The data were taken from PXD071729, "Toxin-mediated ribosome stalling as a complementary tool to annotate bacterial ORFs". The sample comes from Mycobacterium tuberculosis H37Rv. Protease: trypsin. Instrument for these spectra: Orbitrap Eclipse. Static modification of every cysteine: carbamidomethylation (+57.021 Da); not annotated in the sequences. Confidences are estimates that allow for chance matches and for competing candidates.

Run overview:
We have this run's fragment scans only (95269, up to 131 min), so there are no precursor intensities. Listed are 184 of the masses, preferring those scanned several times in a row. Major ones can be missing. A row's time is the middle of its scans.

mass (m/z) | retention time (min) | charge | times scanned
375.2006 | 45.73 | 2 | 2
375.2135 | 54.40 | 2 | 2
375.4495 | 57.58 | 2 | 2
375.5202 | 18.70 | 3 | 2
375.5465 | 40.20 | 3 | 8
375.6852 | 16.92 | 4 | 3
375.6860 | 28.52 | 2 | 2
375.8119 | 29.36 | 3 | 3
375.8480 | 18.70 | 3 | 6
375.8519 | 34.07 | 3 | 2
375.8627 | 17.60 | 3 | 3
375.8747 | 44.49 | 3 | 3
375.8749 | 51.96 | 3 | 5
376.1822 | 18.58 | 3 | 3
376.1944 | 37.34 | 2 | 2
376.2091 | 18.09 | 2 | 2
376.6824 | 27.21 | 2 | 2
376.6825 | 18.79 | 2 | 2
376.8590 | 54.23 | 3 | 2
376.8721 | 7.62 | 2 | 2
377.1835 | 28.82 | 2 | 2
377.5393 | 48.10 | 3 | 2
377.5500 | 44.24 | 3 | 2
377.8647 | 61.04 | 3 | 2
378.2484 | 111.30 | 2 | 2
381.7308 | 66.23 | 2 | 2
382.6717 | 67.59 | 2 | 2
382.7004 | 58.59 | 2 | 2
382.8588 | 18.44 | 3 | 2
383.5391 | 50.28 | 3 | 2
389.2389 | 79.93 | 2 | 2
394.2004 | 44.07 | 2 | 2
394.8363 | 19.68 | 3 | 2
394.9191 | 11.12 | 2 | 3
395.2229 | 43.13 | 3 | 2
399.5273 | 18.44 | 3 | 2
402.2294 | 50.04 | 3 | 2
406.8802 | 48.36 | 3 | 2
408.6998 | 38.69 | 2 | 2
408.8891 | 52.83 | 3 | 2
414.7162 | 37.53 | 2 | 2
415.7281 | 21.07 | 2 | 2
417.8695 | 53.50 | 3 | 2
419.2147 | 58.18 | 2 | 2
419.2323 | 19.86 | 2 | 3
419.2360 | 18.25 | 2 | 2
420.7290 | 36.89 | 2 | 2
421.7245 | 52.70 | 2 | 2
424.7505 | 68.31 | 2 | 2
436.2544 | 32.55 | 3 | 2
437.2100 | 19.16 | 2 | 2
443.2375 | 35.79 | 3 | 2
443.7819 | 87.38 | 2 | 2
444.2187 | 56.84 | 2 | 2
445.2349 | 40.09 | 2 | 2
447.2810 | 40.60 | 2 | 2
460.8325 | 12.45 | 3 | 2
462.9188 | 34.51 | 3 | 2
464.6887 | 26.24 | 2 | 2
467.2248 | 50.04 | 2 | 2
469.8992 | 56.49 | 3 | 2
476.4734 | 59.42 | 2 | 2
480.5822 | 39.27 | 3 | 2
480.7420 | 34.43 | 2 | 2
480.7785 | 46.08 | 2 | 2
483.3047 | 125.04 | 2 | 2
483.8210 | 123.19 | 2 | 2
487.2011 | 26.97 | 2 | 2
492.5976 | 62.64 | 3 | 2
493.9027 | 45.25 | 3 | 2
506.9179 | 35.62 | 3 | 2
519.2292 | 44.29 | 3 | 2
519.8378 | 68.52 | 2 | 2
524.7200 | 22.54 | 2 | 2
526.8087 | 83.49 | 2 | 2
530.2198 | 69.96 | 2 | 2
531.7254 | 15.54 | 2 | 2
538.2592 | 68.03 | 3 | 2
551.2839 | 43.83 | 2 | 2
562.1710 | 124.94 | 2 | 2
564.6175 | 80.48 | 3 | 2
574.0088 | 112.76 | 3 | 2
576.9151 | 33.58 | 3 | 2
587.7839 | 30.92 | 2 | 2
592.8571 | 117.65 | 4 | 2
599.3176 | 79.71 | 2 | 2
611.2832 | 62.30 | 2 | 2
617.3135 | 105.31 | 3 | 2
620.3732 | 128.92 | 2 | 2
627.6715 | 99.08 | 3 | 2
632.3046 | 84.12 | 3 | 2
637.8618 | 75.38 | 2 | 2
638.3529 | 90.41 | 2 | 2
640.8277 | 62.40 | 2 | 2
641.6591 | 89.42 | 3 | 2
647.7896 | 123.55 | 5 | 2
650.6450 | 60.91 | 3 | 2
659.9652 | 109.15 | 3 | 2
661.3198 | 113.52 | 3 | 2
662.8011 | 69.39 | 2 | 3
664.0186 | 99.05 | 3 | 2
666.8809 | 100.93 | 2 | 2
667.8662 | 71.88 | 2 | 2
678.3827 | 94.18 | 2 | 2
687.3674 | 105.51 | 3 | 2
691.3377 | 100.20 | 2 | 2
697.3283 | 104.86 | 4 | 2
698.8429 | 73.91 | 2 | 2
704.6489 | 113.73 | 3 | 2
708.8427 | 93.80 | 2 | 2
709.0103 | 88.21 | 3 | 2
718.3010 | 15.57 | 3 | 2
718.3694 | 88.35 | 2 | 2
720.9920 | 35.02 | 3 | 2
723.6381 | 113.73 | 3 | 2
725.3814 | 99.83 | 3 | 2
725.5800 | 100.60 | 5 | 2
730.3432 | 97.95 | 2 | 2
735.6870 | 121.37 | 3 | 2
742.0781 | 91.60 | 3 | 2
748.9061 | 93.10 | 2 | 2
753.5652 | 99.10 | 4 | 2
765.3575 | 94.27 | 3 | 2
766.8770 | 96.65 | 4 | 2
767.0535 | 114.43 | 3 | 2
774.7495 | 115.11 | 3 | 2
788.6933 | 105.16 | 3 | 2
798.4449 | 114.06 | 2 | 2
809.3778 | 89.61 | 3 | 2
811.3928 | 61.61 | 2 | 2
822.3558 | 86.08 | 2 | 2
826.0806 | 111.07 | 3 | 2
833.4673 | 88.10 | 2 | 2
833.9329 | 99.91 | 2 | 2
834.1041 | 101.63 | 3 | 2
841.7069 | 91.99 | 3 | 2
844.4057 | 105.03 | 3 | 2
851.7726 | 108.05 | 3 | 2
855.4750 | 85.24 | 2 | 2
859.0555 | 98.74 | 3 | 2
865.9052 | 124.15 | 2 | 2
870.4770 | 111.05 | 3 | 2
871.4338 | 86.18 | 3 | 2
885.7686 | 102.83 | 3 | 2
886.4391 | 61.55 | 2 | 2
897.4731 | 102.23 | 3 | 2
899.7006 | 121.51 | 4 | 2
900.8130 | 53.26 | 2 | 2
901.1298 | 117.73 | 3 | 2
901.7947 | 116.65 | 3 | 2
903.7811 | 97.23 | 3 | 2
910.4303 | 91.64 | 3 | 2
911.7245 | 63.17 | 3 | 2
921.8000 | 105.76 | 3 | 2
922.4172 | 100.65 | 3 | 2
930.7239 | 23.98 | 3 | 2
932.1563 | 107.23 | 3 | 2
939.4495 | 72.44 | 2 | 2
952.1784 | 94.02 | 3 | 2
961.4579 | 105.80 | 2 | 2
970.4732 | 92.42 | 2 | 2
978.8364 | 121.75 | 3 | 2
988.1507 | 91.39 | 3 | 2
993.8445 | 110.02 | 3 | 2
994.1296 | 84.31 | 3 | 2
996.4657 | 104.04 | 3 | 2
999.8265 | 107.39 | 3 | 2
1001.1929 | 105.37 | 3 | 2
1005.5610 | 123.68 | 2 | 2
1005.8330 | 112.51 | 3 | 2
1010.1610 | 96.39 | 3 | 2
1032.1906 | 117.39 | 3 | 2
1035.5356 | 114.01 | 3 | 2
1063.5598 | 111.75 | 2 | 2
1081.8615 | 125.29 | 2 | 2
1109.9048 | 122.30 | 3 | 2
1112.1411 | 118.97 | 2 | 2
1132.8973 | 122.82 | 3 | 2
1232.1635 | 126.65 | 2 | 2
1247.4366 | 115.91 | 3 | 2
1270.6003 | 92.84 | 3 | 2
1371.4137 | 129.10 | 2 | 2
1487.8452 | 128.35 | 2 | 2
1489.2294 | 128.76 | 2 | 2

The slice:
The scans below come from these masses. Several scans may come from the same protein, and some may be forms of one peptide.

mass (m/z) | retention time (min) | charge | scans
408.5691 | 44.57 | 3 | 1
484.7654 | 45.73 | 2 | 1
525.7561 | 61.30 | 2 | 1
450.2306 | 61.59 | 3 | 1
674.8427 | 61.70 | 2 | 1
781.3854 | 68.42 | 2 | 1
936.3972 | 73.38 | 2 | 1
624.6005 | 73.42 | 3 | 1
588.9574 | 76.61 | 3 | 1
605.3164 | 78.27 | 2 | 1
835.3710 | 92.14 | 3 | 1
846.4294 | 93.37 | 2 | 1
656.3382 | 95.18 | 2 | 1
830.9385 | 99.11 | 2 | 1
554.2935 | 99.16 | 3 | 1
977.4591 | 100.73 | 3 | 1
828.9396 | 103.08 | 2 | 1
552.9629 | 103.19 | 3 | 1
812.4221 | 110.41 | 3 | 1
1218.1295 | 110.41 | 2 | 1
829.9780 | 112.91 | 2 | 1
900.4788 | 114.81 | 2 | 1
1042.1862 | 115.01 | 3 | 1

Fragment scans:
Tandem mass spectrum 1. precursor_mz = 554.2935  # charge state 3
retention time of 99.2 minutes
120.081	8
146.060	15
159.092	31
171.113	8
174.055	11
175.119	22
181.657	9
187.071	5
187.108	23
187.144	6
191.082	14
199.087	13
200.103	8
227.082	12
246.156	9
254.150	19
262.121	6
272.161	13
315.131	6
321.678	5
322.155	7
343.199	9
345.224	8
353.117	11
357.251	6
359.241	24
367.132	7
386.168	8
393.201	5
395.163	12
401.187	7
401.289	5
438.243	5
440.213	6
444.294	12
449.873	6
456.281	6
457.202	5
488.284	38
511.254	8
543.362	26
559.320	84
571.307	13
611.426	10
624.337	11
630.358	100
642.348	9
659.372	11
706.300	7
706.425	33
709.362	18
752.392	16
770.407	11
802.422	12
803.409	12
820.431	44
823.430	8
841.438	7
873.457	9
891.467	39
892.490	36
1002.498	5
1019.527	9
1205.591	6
Matches:
* IGTLADAQAW(+3.99)AAEIAR (confidence 90%)
Identified fragments: 175.12 is y1; 246.16 is y2; 359.24 is y3; 488.28 is y4; 559.32 is y5; 630.36 is y6; 820.43 is y7; 891.47 is y8; 1019.53 is y9; 1205.59 is y11; 171.11 is b2; 272.16 is b3; 456.28 is b5; 571.31 is b6; 642.35 is b7; 770.41 is b8; 841.44 is b9; 802.42 is y7-18; 803.41 is y7-17; 873.46 is y8-18; 1002.50 is y9-17; 254.15 is b3-18; 624.34 is b7-18; 752.39 is b8-18; 823.43 is b9-18; 187.07 is internal AD; 200.10 is internal AQ; 262.12 is internal AW(+3.99); 315.13 is internal DAQ; 343.20 is internal GTLA; 386.17 is internal ADAQ; 159.09 is imm W

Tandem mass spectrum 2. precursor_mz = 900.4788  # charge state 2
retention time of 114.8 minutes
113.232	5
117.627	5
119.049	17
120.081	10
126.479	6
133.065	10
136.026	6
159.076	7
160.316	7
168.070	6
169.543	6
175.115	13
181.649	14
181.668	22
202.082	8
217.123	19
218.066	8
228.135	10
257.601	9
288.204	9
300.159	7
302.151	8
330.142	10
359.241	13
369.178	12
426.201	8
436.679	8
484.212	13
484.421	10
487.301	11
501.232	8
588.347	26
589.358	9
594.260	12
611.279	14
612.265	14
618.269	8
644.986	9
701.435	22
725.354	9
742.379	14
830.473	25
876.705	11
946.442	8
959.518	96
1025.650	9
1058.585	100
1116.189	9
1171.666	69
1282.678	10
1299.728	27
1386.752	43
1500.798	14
Matches:
* N(+0.98)ALNSQLVEELTQAIR (confidence 95%)
Identified fragments: 288.20 is y2; 359.24 is y3; 487.30 is y4; 588.35 is y5; 701.44 is y6; 830.47 is y7; 959.52 is y8; 1058.59 is y9; 1171.67 is y10; 1299.73 is y11; 1386.75 is y12; 1500.80 is y13; 300.16 is b3; 501.23 is b5; 742.38 is b7; 484.21 is b5-17; 611.28 is b6-18; 612.27 is b6-17; 725.35 is b7-17; 159.08 is a2; 202.08 is internal NS; 228.14 is internal LN; 330.14 is internal NSQ

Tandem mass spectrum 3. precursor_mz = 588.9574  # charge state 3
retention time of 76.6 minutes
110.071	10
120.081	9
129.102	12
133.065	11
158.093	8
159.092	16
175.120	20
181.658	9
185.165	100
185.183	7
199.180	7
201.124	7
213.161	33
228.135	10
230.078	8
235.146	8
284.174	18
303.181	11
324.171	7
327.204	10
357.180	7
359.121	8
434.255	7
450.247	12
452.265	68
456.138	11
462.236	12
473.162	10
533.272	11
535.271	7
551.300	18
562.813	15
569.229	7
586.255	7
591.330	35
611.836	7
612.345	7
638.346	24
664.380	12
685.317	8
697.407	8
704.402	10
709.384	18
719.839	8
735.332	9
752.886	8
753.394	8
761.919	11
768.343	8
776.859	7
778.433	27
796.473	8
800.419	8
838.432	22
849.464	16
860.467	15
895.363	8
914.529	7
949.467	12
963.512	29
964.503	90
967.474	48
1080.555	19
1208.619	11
Matches:
* VLNDDGAIEEAWPAHK (confidence 99%)
Identified fragments: 284.17 is y2; 452.27 is y4; 638.35 is y5; 709.38 is y6; 838.43 is y7; 967.47 is y8; 1080.56 is y9; 1208.62 is y11; 719.84 is y13^2; 776.86 is y14^2; 213.16 is b2; 327.20 is b3; 685.32 is b7; 129.10 is y1-18; 434.26 is y4-18; 949.47 is y8-18; 768.34 is y14-17^2; 185.17 is a2; 228.14 is internal LN; 230.08 is internal ND; 357.18 is internal DGAI; 359.12 is internal DDGA; 110.07 is imm H; 159.09 is imm W

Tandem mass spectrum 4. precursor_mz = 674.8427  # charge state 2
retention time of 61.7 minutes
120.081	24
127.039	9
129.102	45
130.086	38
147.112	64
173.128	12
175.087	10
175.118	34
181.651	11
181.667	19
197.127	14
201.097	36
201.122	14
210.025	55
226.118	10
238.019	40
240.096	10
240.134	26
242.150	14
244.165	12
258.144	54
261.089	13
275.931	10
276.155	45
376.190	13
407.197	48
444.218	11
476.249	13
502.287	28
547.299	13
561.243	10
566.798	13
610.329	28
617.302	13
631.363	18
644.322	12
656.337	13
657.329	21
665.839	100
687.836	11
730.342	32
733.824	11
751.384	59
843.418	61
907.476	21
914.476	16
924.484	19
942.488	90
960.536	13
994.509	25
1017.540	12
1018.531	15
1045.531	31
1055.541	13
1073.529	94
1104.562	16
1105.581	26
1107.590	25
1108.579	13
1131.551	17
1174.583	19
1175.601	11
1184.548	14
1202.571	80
Matches:
* ESEIRDIVMEK (confidence 99%)
Identified fragments: 147.11 is y1; 276.16 is y2; 407.20 is y3; 502.29 is y8^2; 566.80 is y9^2; 610.33 is y10^2; 730.34 is b6; 843.42 is b7; 942.49 is b8; 1073.53 is b9; 1202.57 is b10; 129.10 is y1-18; 130.09 is y1-17; 258.14 is y2-18; 924.48 is b8-18; 1184.55 is b10-18; 1045.53 is a9; 1174.58 is a10; 665.84 is precursor-18^2; 261.09 is internal ME

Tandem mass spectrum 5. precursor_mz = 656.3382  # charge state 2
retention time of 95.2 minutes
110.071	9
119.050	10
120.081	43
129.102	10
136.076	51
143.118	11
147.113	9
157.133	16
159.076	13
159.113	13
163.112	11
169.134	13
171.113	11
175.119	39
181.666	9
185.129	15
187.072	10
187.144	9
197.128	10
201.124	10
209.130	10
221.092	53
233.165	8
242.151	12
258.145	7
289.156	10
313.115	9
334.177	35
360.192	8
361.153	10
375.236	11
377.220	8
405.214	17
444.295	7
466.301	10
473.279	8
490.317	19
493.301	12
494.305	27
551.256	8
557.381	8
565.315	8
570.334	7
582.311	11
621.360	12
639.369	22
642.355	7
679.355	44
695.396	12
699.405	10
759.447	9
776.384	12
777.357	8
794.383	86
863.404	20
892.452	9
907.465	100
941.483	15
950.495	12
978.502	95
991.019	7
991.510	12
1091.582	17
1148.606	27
Matches:
* YGLALDNW(+3.99)SIR (confidence 90%)
Identified fragments: 175.12 is y1; 375.24 is y3; 565.32 is y4; 679.36 is y5; 794.38 is y6; 907.47 is y7; 978.50 is y8; 1091.58 is y9; 1148.61 is y10; 221.09 is b2; 334.18 is b3; 405.21 is b4; 777.36 is y6-17; 377.22 is a4; 143.12 is internal GL-28; 157.13 is internal LA-28; 171.11 is internal GL; 185.13 is internal LA; 201.12 is internal SI; 242.15 is internal GLA; 136.08 is imm Y

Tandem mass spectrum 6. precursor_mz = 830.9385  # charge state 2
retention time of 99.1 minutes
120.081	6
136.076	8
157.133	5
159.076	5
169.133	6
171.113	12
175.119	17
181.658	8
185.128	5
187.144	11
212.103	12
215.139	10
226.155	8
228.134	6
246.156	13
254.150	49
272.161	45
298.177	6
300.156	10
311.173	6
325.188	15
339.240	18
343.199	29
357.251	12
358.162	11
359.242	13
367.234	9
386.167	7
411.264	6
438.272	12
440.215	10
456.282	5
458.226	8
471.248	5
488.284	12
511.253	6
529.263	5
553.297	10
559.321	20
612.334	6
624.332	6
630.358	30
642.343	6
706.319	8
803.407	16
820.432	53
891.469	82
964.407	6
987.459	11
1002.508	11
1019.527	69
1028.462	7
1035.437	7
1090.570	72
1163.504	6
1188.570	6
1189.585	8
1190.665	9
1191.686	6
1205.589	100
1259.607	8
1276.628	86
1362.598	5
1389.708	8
The same neutral mass as scan 1, at another charge and at about the same time. The peaks in common include scan 1's y3, y4, y5, y6, y7, y8, y9 and y11.
Matches:
* IGTLADAQAW(+3.99)AAEIAR (confidence 90%)
Identified fragments: 175.12 is y1; 246.16 is y2; 359.24 is y3; 488.28 is y4; 559.32 is y5; 630.36 is y6; 820.43 is y7; 891.47 is y8; 1019.53 is y9; 1090.57 is y10; 1205.59 is y11; 1276.63 is y12; 1389.71 is y13; 171.11 is b2; 272.16 is b3; 456.28 is b5; 642.34 is b7; 803.41 is y7-17; 1002.51 is y9-17; 1188.57 is y11-17; 1259.61 is y12-17; 254.15 is b3-18; 367.23 is b4-18; 438.27 is b5-18; 553.30 is b6-18; 624.33 is b7-18; 157.13 is internal LA-28; 159.08 is internal GT; 185.13 is internal LA; 187.14 is internal TL-28; 215.14 is internal TL; 300.16 is internal LAD; 343.20 is internal GTLA; 386.17 is internal ADAQ

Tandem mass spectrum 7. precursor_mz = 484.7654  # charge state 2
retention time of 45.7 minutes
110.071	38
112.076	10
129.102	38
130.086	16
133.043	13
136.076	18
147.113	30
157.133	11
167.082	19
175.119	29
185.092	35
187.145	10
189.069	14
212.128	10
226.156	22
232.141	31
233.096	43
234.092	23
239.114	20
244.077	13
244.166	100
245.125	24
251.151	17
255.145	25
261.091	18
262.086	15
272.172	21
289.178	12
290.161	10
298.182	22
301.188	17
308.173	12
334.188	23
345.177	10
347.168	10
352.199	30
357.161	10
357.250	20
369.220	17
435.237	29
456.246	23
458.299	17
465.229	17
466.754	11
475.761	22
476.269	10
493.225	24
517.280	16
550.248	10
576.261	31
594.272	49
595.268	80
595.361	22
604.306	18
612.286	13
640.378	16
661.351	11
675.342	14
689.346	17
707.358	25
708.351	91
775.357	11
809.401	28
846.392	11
Matches:
* EMLHTLPK (confidence 99%)
Identified fragments: 147.11 is y1; 244.17 is y2; 357.25 is y3; 458.30 is y4; 595.36 is y5; 298.18 is y5^2; 261.09 is b2; 612.29 is b5; 129.10 is y1-18; 130.09 is y1-17; 226.16 is y2-18; 289.18 is y5-18^2; 493.23 is b4-18; 594.27 is b5-18; 707.36 is b6-18; 233.10 is a2; 475.76 is precursor-18^2; 334.19 is internal LHT-18; 352.20 is internal LHT; 110.07 is imm H
Probable second peptide in the scan: CTLCYPR/2 at m/z 485.22, with 175.12 is y1; 262.09 is b2; 272.17 is y2; 435.24 is y3; 595.27 is y4; 708.35 is y5; 809.40 is y6

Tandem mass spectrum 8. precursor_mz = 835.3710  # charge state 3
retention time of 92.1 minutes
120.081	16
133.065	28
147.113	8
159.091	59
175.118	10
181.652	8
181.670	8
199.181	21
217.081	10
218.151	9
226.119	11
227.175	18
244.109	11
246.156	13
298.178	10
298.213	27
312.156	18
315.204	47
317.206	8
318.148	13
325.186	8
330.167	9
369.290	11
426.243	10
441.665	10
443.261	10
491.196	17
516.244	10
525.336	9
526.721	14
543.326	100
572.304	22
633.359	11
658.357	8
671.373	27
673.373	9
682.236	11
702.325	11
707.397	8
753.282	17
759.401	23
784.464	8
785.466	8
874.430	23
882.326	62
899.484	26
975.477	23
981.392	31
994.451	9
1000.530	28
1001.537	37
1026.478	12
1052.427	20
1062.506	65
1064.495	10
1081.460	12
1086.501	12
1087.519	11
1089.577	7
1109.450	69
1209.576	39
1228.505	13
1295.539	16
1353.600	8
Matches:
* HAADGDDAEVAGWFSTDTDPSIAR (confidence 99%)
Identified fragments: 175.12 is y1; 246.16 is y2; 543.33 is y5; 658.36 is y6; 759.40 is y7; 874.43 is y8; 975.48 is y9; 1062.51 is y10; 1209.58 is y11; 682.24 is b7; 753.28 is b8; 882.33 is b9; 441.67 is b9^2; 981.39 is b10; 491.20 is b10^2; 1052.43 is b11; 526.72 is b11^2; 1109.45 is b12; 1295.54 is b13; 1081.46 is a12; 217.08 is internal TD; 244.11 is internal GW; 298.18 is internal PSI; 120.08 is imm F; 159.09 is imm W
Probable second peptide in the scan: LIAVQENDSDESSLTDLVEQPAK/3 at m/z 834.41, with 147.11 is y1; 218.15 is y2; 227.18 is b2; 298.21 is b3; 315.20 is y3; 443.26 is y4; 572.30 is y5; 671.37 is y6; 899.48 is y8; 1000.53 is y9

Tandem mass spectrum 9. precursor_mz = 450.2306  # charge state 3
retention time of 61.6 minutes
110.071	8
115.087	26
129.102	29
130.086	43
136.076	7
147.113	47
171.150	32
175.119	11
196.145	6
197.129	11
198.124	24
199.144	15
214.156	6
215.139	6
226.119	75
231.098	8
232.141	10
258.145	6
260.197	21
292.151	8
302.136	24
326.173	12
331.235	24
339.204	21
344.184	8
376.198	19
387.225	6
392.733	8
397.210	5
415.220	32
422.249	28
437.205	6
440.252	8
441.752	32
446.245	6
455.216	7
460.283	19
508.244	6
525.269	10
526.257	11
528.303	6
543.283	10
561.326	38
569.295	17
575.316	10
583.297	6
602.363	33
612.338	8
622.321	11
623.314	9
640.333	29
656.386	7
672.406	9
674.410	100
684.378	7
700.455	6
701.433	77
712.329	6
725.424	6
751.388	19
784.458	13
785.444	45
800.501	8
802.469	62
Matches:
* ESEIRDIVMEK (confidence 60%)
* another sequence or form (confidence 40%)
Identified fragments: 147.11 is y1; 129.10 is y1-18; 130.09 is y1-17; 258.15 is y2-18; 712.33 is b6-18

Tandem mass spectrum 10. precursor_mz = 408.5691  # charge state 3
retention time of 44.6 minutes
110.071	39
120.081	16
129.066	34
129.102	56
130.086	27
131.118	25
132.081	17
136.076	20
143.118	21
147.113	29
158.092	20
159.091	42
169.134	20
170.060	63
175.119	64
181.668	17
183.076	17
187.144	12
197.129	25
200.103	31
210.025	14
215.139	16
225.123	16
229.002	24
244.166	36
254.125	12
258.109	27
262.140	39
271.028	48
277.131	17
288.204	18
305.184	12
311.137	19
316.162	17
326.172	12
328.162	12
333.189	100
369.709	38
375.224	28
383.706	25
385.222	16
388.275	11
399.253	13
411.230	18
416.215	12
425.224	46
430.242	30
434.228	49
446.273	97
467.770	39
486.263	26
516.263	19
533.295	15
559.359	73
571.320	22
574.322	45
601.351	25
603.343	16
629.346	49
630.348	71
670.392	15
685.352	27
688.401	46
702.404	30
Against scan 7, the neutral mass is about 255.17 Da heavier. Shared peaks include that scan's y1 and y2. Shifted by that mass: that scan's b2 to 516.26 (b4 here).
Matches:
* VREMLHTLPK (confidence 99%)
Identified fragments: 147.11 is y1; 244.17 is y2; 385.22 is b3; 516.26 is b4; 629.35 is b5; 383.71 is b6^2; 434.23 is b7^2; 129.10 is y1-18; 130.09 is y1-17; 120.08 is b2-17^2; 425.22 is b7-18^2; 601.35 is a5; 110.07 is imm H

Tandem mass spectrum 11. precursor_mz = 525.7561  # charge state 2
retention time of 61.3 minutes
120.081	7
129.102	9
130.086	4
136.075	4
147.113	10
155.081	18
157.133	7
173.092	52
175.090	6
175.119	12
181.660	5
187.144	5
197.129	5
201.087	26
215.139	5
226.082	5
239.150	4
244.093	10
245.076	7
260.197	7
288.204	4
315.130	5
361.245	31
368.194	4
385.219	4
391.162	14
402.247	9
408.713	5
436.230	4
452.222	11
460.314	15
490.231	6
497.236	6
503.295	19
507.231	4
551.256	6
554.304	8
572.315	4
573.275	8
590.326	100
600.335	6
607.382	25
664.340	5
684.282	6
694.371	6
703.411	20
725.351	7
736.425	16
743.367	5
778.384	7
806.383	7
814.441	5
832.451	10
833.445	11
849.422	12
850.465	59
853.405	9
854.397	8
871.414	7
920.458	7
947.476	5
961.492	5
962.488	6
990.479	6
Matches:
* FPGEISGGMR (confidence 90%)
Identified fragments: 175.12 is y1; 507.23 is y5; 806.38 is y8; 452.22 is y9^2; 120.08 is imm F
Probable second peptide in the scan: QKQELDEISTNIR/3 at m/z 525.28, with 288.20 is y2; 385.22 is b3; 402.25 is y3; 503.30 is y4; 590.33 is y5; 703.41 is y6; 832.45 is y7; 871.41 is b7; 947.48 is y8

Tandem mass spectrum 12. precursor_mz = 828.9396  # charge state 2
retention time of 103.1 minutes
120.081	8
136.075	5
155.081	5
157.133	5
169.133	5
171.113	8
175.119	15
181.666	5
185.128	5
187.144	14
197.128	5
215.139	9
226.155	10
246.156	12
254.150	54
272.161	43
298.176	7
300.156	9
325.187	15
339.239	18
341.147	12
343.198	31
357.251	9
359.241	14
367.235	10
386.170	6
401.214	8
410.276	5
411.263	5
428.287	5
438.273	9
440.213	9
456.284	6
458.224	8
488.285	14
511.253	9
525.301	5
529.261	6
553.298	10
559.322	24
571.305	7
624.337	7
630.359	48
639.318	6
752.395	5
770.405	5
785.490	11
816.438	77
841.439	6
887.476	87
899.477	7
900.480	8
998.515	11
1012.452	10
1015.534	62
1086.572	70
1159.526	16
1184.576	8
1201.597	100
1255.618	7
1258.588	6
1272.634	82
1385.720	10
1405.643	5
Compared with scan 1, the neutral mass is about 3.99 Da lighter. Recurring here: scan 1's b8, b9, y1, y2, y3, y4, y5 and y6. Moved by the same mass: scan 1's y7 to 816.44, y8 to 887.48, y9 to 1015.53, y11 to 1201.60.
Matches:
* IGTLADAQAWAAEIAR (confidence 99%)
Identified fragments: 175.12 is y1; 246.16 is y2; 359.24 is y3; 488.29 is y4; 559.32 is y5; 630.36 is y6; 816.44 is y7; 887.48 is y8; 1015.53 is y9; 1086.57 is y10; 1201.60 is y11; 1272.63 is y12; 1385.72 is y13; 171.11 is b2; 272.16 is b3; 456.28 is b5; 571.31 is b6; 770.41 is b8; 841.44 is b9; 998.52 is y9-17; 1184.58 is y11-17; 1255.62 is y12-17; 254.15 is b3-18; 367.24 is b4-18; 438.27 is b5-18; 553.30 is b6-18; 624.34 is b7-18; 752.40 is b8-18; 428.29 is a5; 157.13 is internal LA-28; 185.13 is internal LA; 187.14 is internal TL-28; 197.13 is internal TL-18; 215.14 is internal TL; 300.16 is internal LAD; 343.20 is internal GTLA; 386.17 is internal ADAQ

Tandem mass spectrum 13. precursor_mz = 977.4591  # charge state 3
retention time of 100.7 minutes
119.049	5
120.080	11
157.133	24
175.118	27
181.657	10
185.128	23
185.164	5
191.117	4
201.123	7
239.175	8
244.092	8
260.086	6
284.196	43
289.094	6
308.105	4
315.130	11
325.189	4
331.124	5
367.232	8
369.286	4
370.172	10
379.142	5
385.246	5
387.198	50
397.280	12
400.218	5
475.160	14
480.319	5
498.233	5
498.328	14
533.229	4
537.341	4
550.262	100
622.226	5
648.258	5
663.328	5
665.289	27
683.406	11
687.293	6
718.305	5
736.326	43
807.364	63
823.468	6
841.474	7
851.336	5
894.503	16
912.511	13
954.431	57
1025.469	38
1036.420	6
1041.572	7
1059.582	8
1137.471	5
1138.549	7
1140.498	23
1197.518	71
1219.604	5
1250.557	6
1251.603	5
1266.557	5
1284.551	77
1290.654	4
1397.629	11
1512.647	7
Matches:
* AIVLTGQGTAFCAGADLSGDAFAADYPDR (confidence 99%)
Identified fragments: 175.12 is y1; 387.20 is y3; 550.26 is y4; 665.29 is y5; 736.33 is y6; 807.36 is y7; 954.43 is y8; 1025.47 is y9; 1140.50 is y10; 1197.52 is y11; 1284.55 is y12; 1397.63 is y13; 1512.65 is y14; 185.13 is b2; 284.20 is b3; 397.28 is b4; 498.33 is b5; 683.41 is b7; 841.47 is b9; 912.51 is b10; 1059.58 is b11; 1219.60 is b12; 1290.65 is b13; 370.17 is y3-17; 533.23 is y4-17; 648.26 is y5-17; 480.32 is b5-18; 537.34 is b6-18; 823.47 is b9-18; 894.50 is b10-18; 1041.57 is b11-18; 157.13 is a2; 369.29 is a4; 201.12 is internal LS; 244.09 is internal GAD; 260.09 is internal SGD; 289.09 is internal CAG; 308.11 is internal FC; 315.13 is internal AGAD; 331.12 is internal SGDA; 379.14 is internal AFC; 400.22 is internal LTGQ; 120.08 is imm F

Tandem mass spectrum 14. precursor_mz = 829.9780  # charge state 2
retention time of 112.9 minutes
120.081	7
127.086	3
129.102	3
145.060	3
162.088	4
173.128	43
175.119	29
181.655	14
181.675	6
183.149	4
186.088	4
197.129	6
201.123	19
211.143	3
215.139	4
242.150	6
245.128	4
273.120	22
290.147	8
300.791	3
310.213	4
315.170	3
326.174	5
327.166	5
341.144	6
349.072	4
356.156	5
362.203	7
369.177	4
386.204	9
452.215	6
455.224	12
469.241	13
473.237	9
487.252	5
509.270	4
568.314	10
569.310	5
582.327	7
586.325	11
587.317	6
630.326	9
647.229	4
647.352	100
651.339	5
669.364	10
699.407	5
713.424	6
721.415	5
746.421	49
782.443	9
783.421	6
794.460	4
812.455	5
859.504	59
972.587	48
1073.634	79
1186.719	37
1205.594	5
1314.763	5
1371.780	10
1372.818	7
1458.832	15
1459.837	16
Matches:
* TVSGQLTLLVPFIDR (confidence 99%)
Identified fragments: 175.12 is y1; 290.15 is y2; 647.35 is y5; 746.42 is y6; 859.50 is y7; 972.59 is y8; 1073.63 is y9; 1186.72 is y10; 1314.76 is y11; 1458.83 is y13; 201.12 is b2; 473.24 is b5; 586.33 is b6; 273.12 is y2-17; 386.20 is y3-17; 630.33 is y5-17; 721.42 is y13-17^2; 327.17 is b4-18; 455.22 is b5-18; 568.31 is b6-18; 669.36 is b7-18; 782.44 is b8-18; 783.42 is b8-17; 173.13 is a2; 145.06 is internal SG; 186.09 is internal GQ; 197.13 is internal VP; 215.14 is internal LT; 242.15 is internal QL; 245.13 is internal PF; 310.21 is internal LVP; 120.08 is imm F; 1459.84 is y13 M+1

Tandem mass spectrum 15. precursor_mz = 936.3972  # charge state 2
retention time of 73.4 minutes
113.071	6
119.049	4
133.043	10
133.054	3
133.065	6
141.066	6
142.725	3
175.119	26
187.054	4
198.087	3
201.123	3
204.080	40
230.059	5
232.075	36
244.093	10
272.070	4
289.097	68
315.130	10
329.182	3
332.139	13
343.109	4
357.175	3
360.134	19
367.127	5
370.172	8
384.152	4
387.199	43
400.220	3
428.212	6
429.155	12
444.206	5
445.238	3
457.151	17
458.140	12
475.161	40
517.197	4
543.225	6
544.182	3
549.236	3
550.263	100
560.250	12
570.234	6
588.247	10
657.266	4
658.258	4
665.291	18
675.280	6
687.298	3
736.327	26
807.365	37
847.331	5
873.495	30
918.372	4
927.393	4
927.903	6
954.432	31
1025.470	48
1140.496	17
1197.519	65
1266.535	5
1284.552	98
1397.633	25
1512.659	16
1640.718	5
Against scan 13, this peptide measures about 1058.58 Da lighter. Recurring here: scan 13's y7, y8, y9, y10, y11, y12, y13 and y14. Shifted by that mass: that scan's b13 to 232.08 (b2 here).
Matches:
* CAGADLSGDAFAADYPDR (confidence 99%)
Identified fragments: 175.12 is y1; 387.20 is y3; 550.26 is y4; 665.29 is y5; 736.33 is y6; 807.37 is y7; 954.43 is y8; 1025.47 is y9; 1140.50 is y10; 1197.52 is y11; 1284.55 is y12; 1397.63 is y13; 1512.66 is y14; 1640.72 is y16; 232.08 is b2; 289.10 is b3; 360.13 is b4; 475.16 is b5; 588.25 is b6; 675.28 is b7; 847.33 is b9; 918.37 is b10; 370.17 is y3-17; 1266.54 is y12-18; 457.15 is b5-18; 570.23 is b6-18; 657.27 is b7-18; 133.04 is a1; 204.08 is a2; 332.14 is a4; 560.25 is a6; 927.39 is precursor-18^2; 201.12 is internal LS; 244.09 is internal GAD; 315.13 is internal AGAD; 357.18 is internal GADL

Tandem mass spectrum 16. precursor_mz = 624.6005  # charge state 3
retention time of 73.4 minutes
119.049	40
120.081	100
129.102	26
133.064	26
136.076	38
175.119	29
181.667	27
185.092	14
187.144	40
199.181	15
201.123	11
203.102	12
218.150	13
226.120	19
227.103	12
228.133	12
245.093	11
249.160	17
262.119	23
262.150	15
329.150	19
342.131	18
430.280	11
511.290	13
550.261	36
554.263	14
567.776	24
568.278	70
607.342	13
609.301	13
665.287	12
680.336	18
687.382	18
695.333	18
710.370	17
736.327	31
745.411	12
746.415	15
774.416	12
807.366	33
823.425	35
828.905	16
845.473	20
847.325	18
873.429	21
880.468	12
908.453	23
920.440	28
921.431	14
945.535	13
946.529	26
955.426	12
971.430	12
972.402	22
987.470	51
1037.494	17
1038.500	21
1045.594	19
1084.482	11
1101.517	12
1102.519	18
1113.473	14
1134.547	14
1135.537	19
Same neutral mass as scan 15, at another charge and at about the same time. Recurring here: scan 15's b9, y1, y4, y5, y6 and y7.
Matches:
* CAGADLSGDAFAADYPDR (confidence 90%)
Identified fragments: 175.12 is y1; 550.26 is y4; 665.29 is y5; 736.33 is y6; 807.37 is y7; 847.33 is b9; 120.08 is imm F; 136.08 is imm Y

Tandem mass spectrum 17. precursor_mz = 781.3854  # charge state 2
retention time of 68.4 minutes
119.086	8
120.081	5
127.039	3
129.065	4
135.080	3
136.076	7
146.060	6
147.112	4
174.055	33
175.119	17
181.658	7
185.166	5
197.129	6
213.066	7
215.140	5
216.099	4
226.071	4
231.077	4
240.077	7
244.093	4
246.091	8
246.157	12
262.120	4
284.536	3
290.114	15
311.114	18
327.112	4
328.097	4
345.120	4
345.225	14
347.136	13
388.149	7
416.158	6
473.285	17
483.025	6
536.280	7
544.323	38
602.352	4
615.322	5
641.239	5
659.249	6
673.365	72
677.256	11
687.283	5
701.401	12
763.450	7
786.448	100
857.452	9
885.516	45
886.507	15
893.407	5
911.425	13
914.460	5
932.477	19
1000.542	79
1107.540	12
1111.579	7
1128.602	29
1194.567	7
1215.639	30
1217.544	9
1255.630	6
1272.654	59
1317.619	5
Matches:
* AW(+31.99)GSQDVIEAQVAR (confidence 90%)
Identified fragments: 175.12 is y1; 246.16 is y2; 345.23 is y3; 473.29 is y4; 544.32 is y5; 673.37 is y6; 786.45 is y7; 885.52 is y8; 1000.54 is y9; 1128.60 is y10; 1215.64 is y11; 1272.65 is y12; 290.11 is b2; 347.14 is b3; 677.26 is b6; 1217.54 is b11; 1111.58 is y10-17; 1255.63 is y12-17; 416.16 is b4-18; 659.25 is b6-18; 262.12 is a2; 216.10 is internal SQ; 244.09 is internal QD; 388.15 is internal GSQD

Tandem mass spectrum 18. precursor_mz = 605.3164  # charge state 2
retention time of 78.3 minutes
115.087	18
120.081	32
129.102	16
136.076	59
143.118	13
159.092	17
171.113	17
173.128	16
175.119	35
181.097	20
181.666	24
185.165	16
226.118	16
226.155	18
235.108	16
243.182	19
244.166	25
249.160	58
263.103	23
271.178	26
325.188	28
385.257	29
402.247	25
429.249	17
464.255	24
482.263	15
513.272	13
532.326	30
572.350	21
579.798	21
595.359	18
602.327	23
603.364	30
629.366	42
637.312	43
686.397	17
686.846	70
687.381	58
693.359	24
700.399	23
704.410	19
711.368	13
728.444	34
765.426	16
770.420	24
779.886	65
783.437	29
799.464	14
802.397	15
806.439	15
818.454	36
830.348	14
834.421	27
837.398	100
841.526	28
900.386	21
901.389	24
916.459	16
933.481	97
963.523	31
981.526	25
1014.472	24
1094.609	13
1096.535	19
Matches:
* LYDNTAFPLR (confidence 99%)
Identified fragments: 175.12 is y1; 385.26 is y3; 532.33 is y4; 603.36 is y5; 704.41 is y6; 818.45 is y7; 933.48 is y8; 1096.54 is y9; 271.18 is y2-17; 686.40 is y6-18; 687.38 is y6-17; 916.46 is y8-17; 249.16 is a2; 429.25 is internal AFPL; 120.08 is imm F; 136.08 is imm Y

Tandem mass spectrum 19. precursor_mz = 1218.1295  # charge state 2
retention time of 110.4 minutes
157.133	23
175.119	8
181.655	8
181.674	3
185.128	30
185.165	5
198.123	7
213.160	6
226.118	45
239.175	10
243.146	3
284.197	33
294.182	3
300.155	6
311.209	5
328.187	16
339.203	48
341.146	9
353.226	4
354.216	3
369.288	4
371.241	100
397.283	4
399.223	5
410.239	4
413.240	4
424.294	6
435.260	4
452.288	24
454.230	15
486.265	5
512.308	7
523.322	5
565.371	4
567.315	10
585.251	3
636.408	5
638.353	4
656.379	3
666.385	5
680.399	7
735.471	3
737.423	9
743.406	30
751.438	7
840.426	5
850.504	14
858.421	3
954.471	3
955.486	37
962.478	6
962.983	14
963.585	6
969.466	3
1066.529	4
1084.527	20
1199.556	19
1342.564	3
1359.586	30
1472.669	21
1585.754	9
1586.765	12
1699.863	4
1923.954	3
Matches:
* ALVLDPQIILCDEPDSGLDPVR (confidence 99%)
Identified fragments: 175.12 is y1; 371.24 is y3; 486.27 is y4; 656.38 is y6; 743.41 is y7; 955.49 is y9; 1084.53 is y10; 1199.56 is y11; 1359.59 is y12; 1472.67 is y13; 1585.75 is y14; 1923.95 is y17; 962.48 is y17^2; 185.13 is b2; 284.20 is b3; 397.28 is b4; 512.31 is b5; 737.42 is b7; 850.50 is b8; 963.59 is b9; 354.22 is y3-17; 840.43 is y8-18; 1342.56 is y12-17; 157.13 is a2; 369.29 is a4; 185.17 is internal LV-28; 198.12 is internal PQ-28; 213.16 is internal LV; 226.12 is internal PQ; 328.19 is internal VLD; 339.20 is internal PQI; 341.15 is internal DPQ; 452.29 is internal PQII; 454.23 is internal LDPQ; 565.37 is internal PQIIL; 585.25 is internal PDSGLD; 962.98 is y17^2 M+1; 1586.77 is y14 M+1

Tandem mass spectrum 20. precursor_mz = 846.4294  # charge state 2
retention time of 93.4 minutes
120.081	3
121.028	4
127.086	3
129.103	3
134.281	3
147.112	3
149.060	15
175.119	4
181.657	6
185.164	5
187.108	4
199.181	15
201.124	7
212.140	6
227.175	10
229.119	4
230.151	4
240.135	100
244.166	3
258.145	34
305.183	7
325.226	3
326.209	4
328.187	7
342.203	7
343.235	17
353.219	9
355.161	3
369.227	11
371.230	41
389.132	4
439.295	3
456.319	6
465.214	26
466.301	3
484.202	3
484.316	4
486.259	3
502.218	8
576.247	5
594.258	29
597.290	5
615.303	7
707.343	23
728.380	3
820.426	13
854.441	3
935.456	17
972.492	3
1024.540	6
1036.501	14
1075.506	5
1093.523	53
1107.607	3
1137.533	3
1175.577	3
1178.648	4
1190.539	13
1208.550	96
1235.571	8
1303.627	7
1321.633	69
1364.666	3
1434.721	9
Matches:
* GSIIIDGTDIIECSAK (confidence 99%)
Identified fragments: 147.11 is y1; 305.18 is y3; 465.21 is y4; 594.26 is y5; 707.34 is y6; 820.43 is y7; 935.46 is y8; 1036.50 is y9; 1093.52 is y10; 1208.55 is y11; 1321.63 is y12; 1434.72 is y13; 258.15 is b3; 371.23 is b4; 484.32 is b5; 129.10 is y1-18; 201.12 is y2-17; 576.25 is y5-18; 1075.51 is y10-18; 1190.54 is y11-18; 1303.63 is y12-18; 240.14 is b3-18; 353.22 is b4-18; 466.30 is b5-18; 230.15 is a3; 343.24 is a4; 456.32 is a5; 199.18 is internal II-28; 227.18 is internal II; 229.12 is internal ID; 342.20 is internal IID; 389.13 is internal DGTD

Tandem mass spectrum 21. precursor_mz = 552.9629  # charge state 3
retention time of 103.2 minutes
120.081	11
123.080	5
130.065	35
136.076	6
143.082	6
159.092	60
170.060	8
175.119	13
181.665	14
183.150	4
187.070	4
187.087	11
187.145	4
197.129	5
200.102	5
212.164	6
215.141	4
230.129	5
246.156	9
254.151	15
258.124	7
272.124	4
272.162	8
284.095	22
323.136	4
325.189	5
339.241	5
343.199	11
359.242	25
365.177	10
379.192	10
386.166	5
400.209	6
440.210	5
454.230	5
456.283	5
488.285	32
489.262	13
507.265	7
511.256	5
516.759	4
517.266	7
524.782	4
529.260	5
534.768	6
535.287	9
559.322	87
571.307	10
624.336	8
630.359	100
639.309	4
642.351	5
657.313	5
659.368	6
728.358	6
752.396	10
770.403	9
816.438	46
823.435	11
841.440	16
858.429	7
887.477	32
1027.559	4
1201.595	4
The same neutral mass as scan 12, at another charge and at about the same time. The peaks in common include scan 12's y2, y3, y4, y5, y6, y7, y8 and y11.
Matches:
* IGTLADAQAWAAEIAR (confidence 95%)
Identified fragments: 175.12 is y1; 246.16 is y2; 359.24 is y3; 488.29 is y4; 559.32 is y5; 630.36 is y6; 816.44 is y7; 887.48 is y8; 1201.60 is y11; 272.16 is b3; 456.28 is b5; 571.31 is b6; 642.35 is b7; 770.40 is b8; 841.44 is b9; 400.21 is y7-17^2; 254.15 is b3-18; 624.34 is b7-18; 752.40 is b8-18; 823.44 is b9-18; 143.08 is internal AA; 187.07 is internal AD; 187.15 is internal TL-28; 197.13 is internal TL-18; 200.10 is internal AQ; 215.14 is internal TL; 230.13 is internal AW-28; 258.12 is internal AW; 272.12 is internal AAE; 343.20 is internal GTLA; 386.17 is internal ADAQ; 159.09 is imm W

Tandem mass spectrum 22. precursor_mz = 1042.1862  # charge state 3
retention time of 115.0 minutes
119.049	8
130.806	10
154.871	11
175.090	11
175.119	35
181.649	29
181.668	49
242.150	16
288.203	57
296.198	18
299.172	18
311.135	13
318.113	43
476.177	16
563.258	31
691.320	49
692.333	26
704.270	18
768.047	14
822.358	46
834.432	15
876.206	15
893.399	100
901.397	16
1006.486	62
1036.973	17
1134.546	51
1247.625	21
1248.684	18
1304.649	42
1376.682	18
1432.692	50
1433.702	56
Matches:
* AMDASPMPVVGAINGPAIGAGLQLAMQCDLR (confidence 90%)
Identified fragments: 175.12 is y1; 288.20 is y2; 563.26 is y4; 691.32 is y5; 822.36 is y6; 893.40 is y7; 1006.49 is y8; 1134.55 is y9; 1247.63 is y10; 1304.65 is y11; 1432.69 is y13; 318.11 is b3; 476.18 is b5; 704.27 is b7; 175.09 is a2; 242.15 is internal LQ; 296.20 is internal PVV; 299.17 is internal AIN; 1433.70 is y13 M+1

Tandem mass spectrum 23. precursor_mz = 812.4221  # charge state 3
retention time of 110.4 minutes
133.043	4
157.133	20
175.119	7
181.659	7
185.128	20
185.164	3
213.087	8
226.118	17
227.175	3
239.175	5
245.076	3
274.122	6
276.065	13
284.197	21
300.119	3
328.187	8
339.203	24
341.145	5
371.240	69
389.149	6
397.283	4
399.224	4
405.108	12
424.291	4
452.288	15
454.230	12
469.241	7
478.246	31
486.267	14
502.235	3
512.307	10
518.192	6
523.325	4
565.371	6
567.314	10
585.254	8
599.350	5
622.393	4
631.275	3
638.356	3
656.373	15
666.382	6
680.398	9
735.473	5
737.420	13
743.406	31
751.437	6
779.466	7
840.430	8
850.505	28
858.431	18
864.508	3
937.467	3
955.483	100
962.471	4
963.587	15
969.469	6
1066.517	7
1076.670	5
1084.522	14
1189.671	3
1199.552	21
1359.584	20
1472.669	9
Same neutral mass as scan 19, at another charge and at about the same time. The peaks in common include scan 19's y6, y7, y9, y10, y11, y12, y13 and y17^2.
Matches:
* ALVLDPQIILCDEPDSGLDPVR (confidence 99%)
Identified fragments: 175.12 is y1; 371.24 is y3; 486.27 is y4; 599.35 is y5; 656.37 is y6; 743.41 is y7; 858.43 is y8; 955.48 is y9; 478.25 is y9^2; 1084.52 is y10; 1199.55 is y11; 1359.58 is y12; 1472.67 is y13; 962.47 is y17^2; 185.13 is b2; 284.20 is b3; 397.28 is b4; 512.31 is b5; 737.42 is b7; 850.51 is b8; 963.59 is b9; 1076.67 is b10; 469.24 is y4-17; 638.36 is y6-18; 937.47 is y9-18; 1066.52 is y10-18; 157.13 is a2; 213.09 is internal DP; 226.12 is internal PQ; 227.18 is internal II; 245.08 is internal DE; 274.12 is internal LC; 276.07 is internal CD; 300.12 is internal PDS; 328.19 is internal VLD; 339.20 is internal PQI; 341.15 is internal DPQ; 389.15 is internal LCD; 405.11 is internal CDE; 452.29 is internal PQII; 454.23 is internal LDPQ; 502.24 is internal ILCD; 518.19 is internal LCDE; 565.37 is internal PQIIL; 585.25 is internal PDSGLD; 133.04 is imm C(cam)

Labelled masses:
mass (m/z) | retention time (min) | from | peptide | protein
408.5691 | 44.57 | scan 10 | VREMLHTLPK | mkl
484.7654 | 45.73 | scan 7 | EMLHTLPK | mkl
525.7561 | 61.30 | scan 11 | FPGEISGGMR | mkl
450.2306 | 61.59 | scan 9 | ESEIRDIVMEK (uncertain) | mkl, if the peptide is right
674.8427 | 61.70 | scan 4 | ESEIRDIVMEK | mkl
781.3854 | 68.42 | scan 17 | AW(+31.99)GSQDVIEAQVAR | echA6
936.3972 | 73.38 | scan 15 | CAGADLSGDAFAADYPDR | echA6
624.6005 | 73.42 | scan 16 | CAGADLSGDAFAADYPDR | echA6
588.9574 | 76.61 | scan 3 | VLNDDGAIEEAWPAHK | echA6
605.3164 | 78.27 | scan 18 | LYDNTAFPLR | mkl
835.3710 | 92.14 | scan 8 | HAADGDDAEVAGWFSTDTDPSIAR | Rv1488
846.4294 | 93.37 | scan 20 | GSIIIDGTDIIECSAK | mkl
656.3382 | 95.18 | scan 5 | YGLALDNW(+3.99)SIR | echA6
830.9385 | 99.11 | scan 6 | IGTLADAQAW(+3.99)AAEIAR | echA6
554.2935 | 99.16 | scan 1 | IGTLADAQAW(+3.99)AAEIAR | echA6
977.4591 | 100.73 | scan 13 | AIVLTGQGTAFCAGADLSGDAFAADYPDR | echA6
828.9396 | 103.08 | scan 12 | IGTLADAQAWAAEIAR | echA6
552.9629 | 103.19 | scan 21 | IGTLADAQAWAAEIAR | echA6
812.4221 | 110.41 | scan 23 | ALVLDPQIILCDEPDSGLDPVR | mkl
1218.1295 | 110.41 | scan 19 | ALVLDPQIILCDEPDSGLDPVR | mkl
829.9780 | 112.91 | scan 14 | TVSGQLTLLVPFIDR | Rv1488
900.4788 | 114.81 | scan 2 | N(+0.98)ALNSQLVEELTQAIR | echA6
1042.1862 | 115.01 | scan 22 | AMDASPMPVVGAINGPAIGAGLQLAMQCDLR | echA6

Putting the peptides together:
- Scans 1, 2, 3, 5, 6, 12, 13, 15, 16, 17, 21 and 22: 8 peptides of Probable enoyl-CoA hydratase EchA6 (echA6, P9WNP1). These scans cover residues 22-37, 46-74, 81-111, 126-136, 171-186, 198-213 and 219-232 of its 243 residues.
- Scans 4, 7, 10, 11, 18, 19, 20 and 23: 7 peptides of Probable ribonucleotide transport ATP-binding protein mkl (mkl, P9WQL5). These scans cover residues 82-97, 121-130, 137-147, 160-169, 177-198 and 327-336 of its 359 residues. Scan 9 may belong here too.
- Scans 8 and 14: 2 peptides of Uncharacterized protein Rv1488 (Rv1488, P9WPR9). These scans cover residues 46-60 and 333-356 of its 381 residues.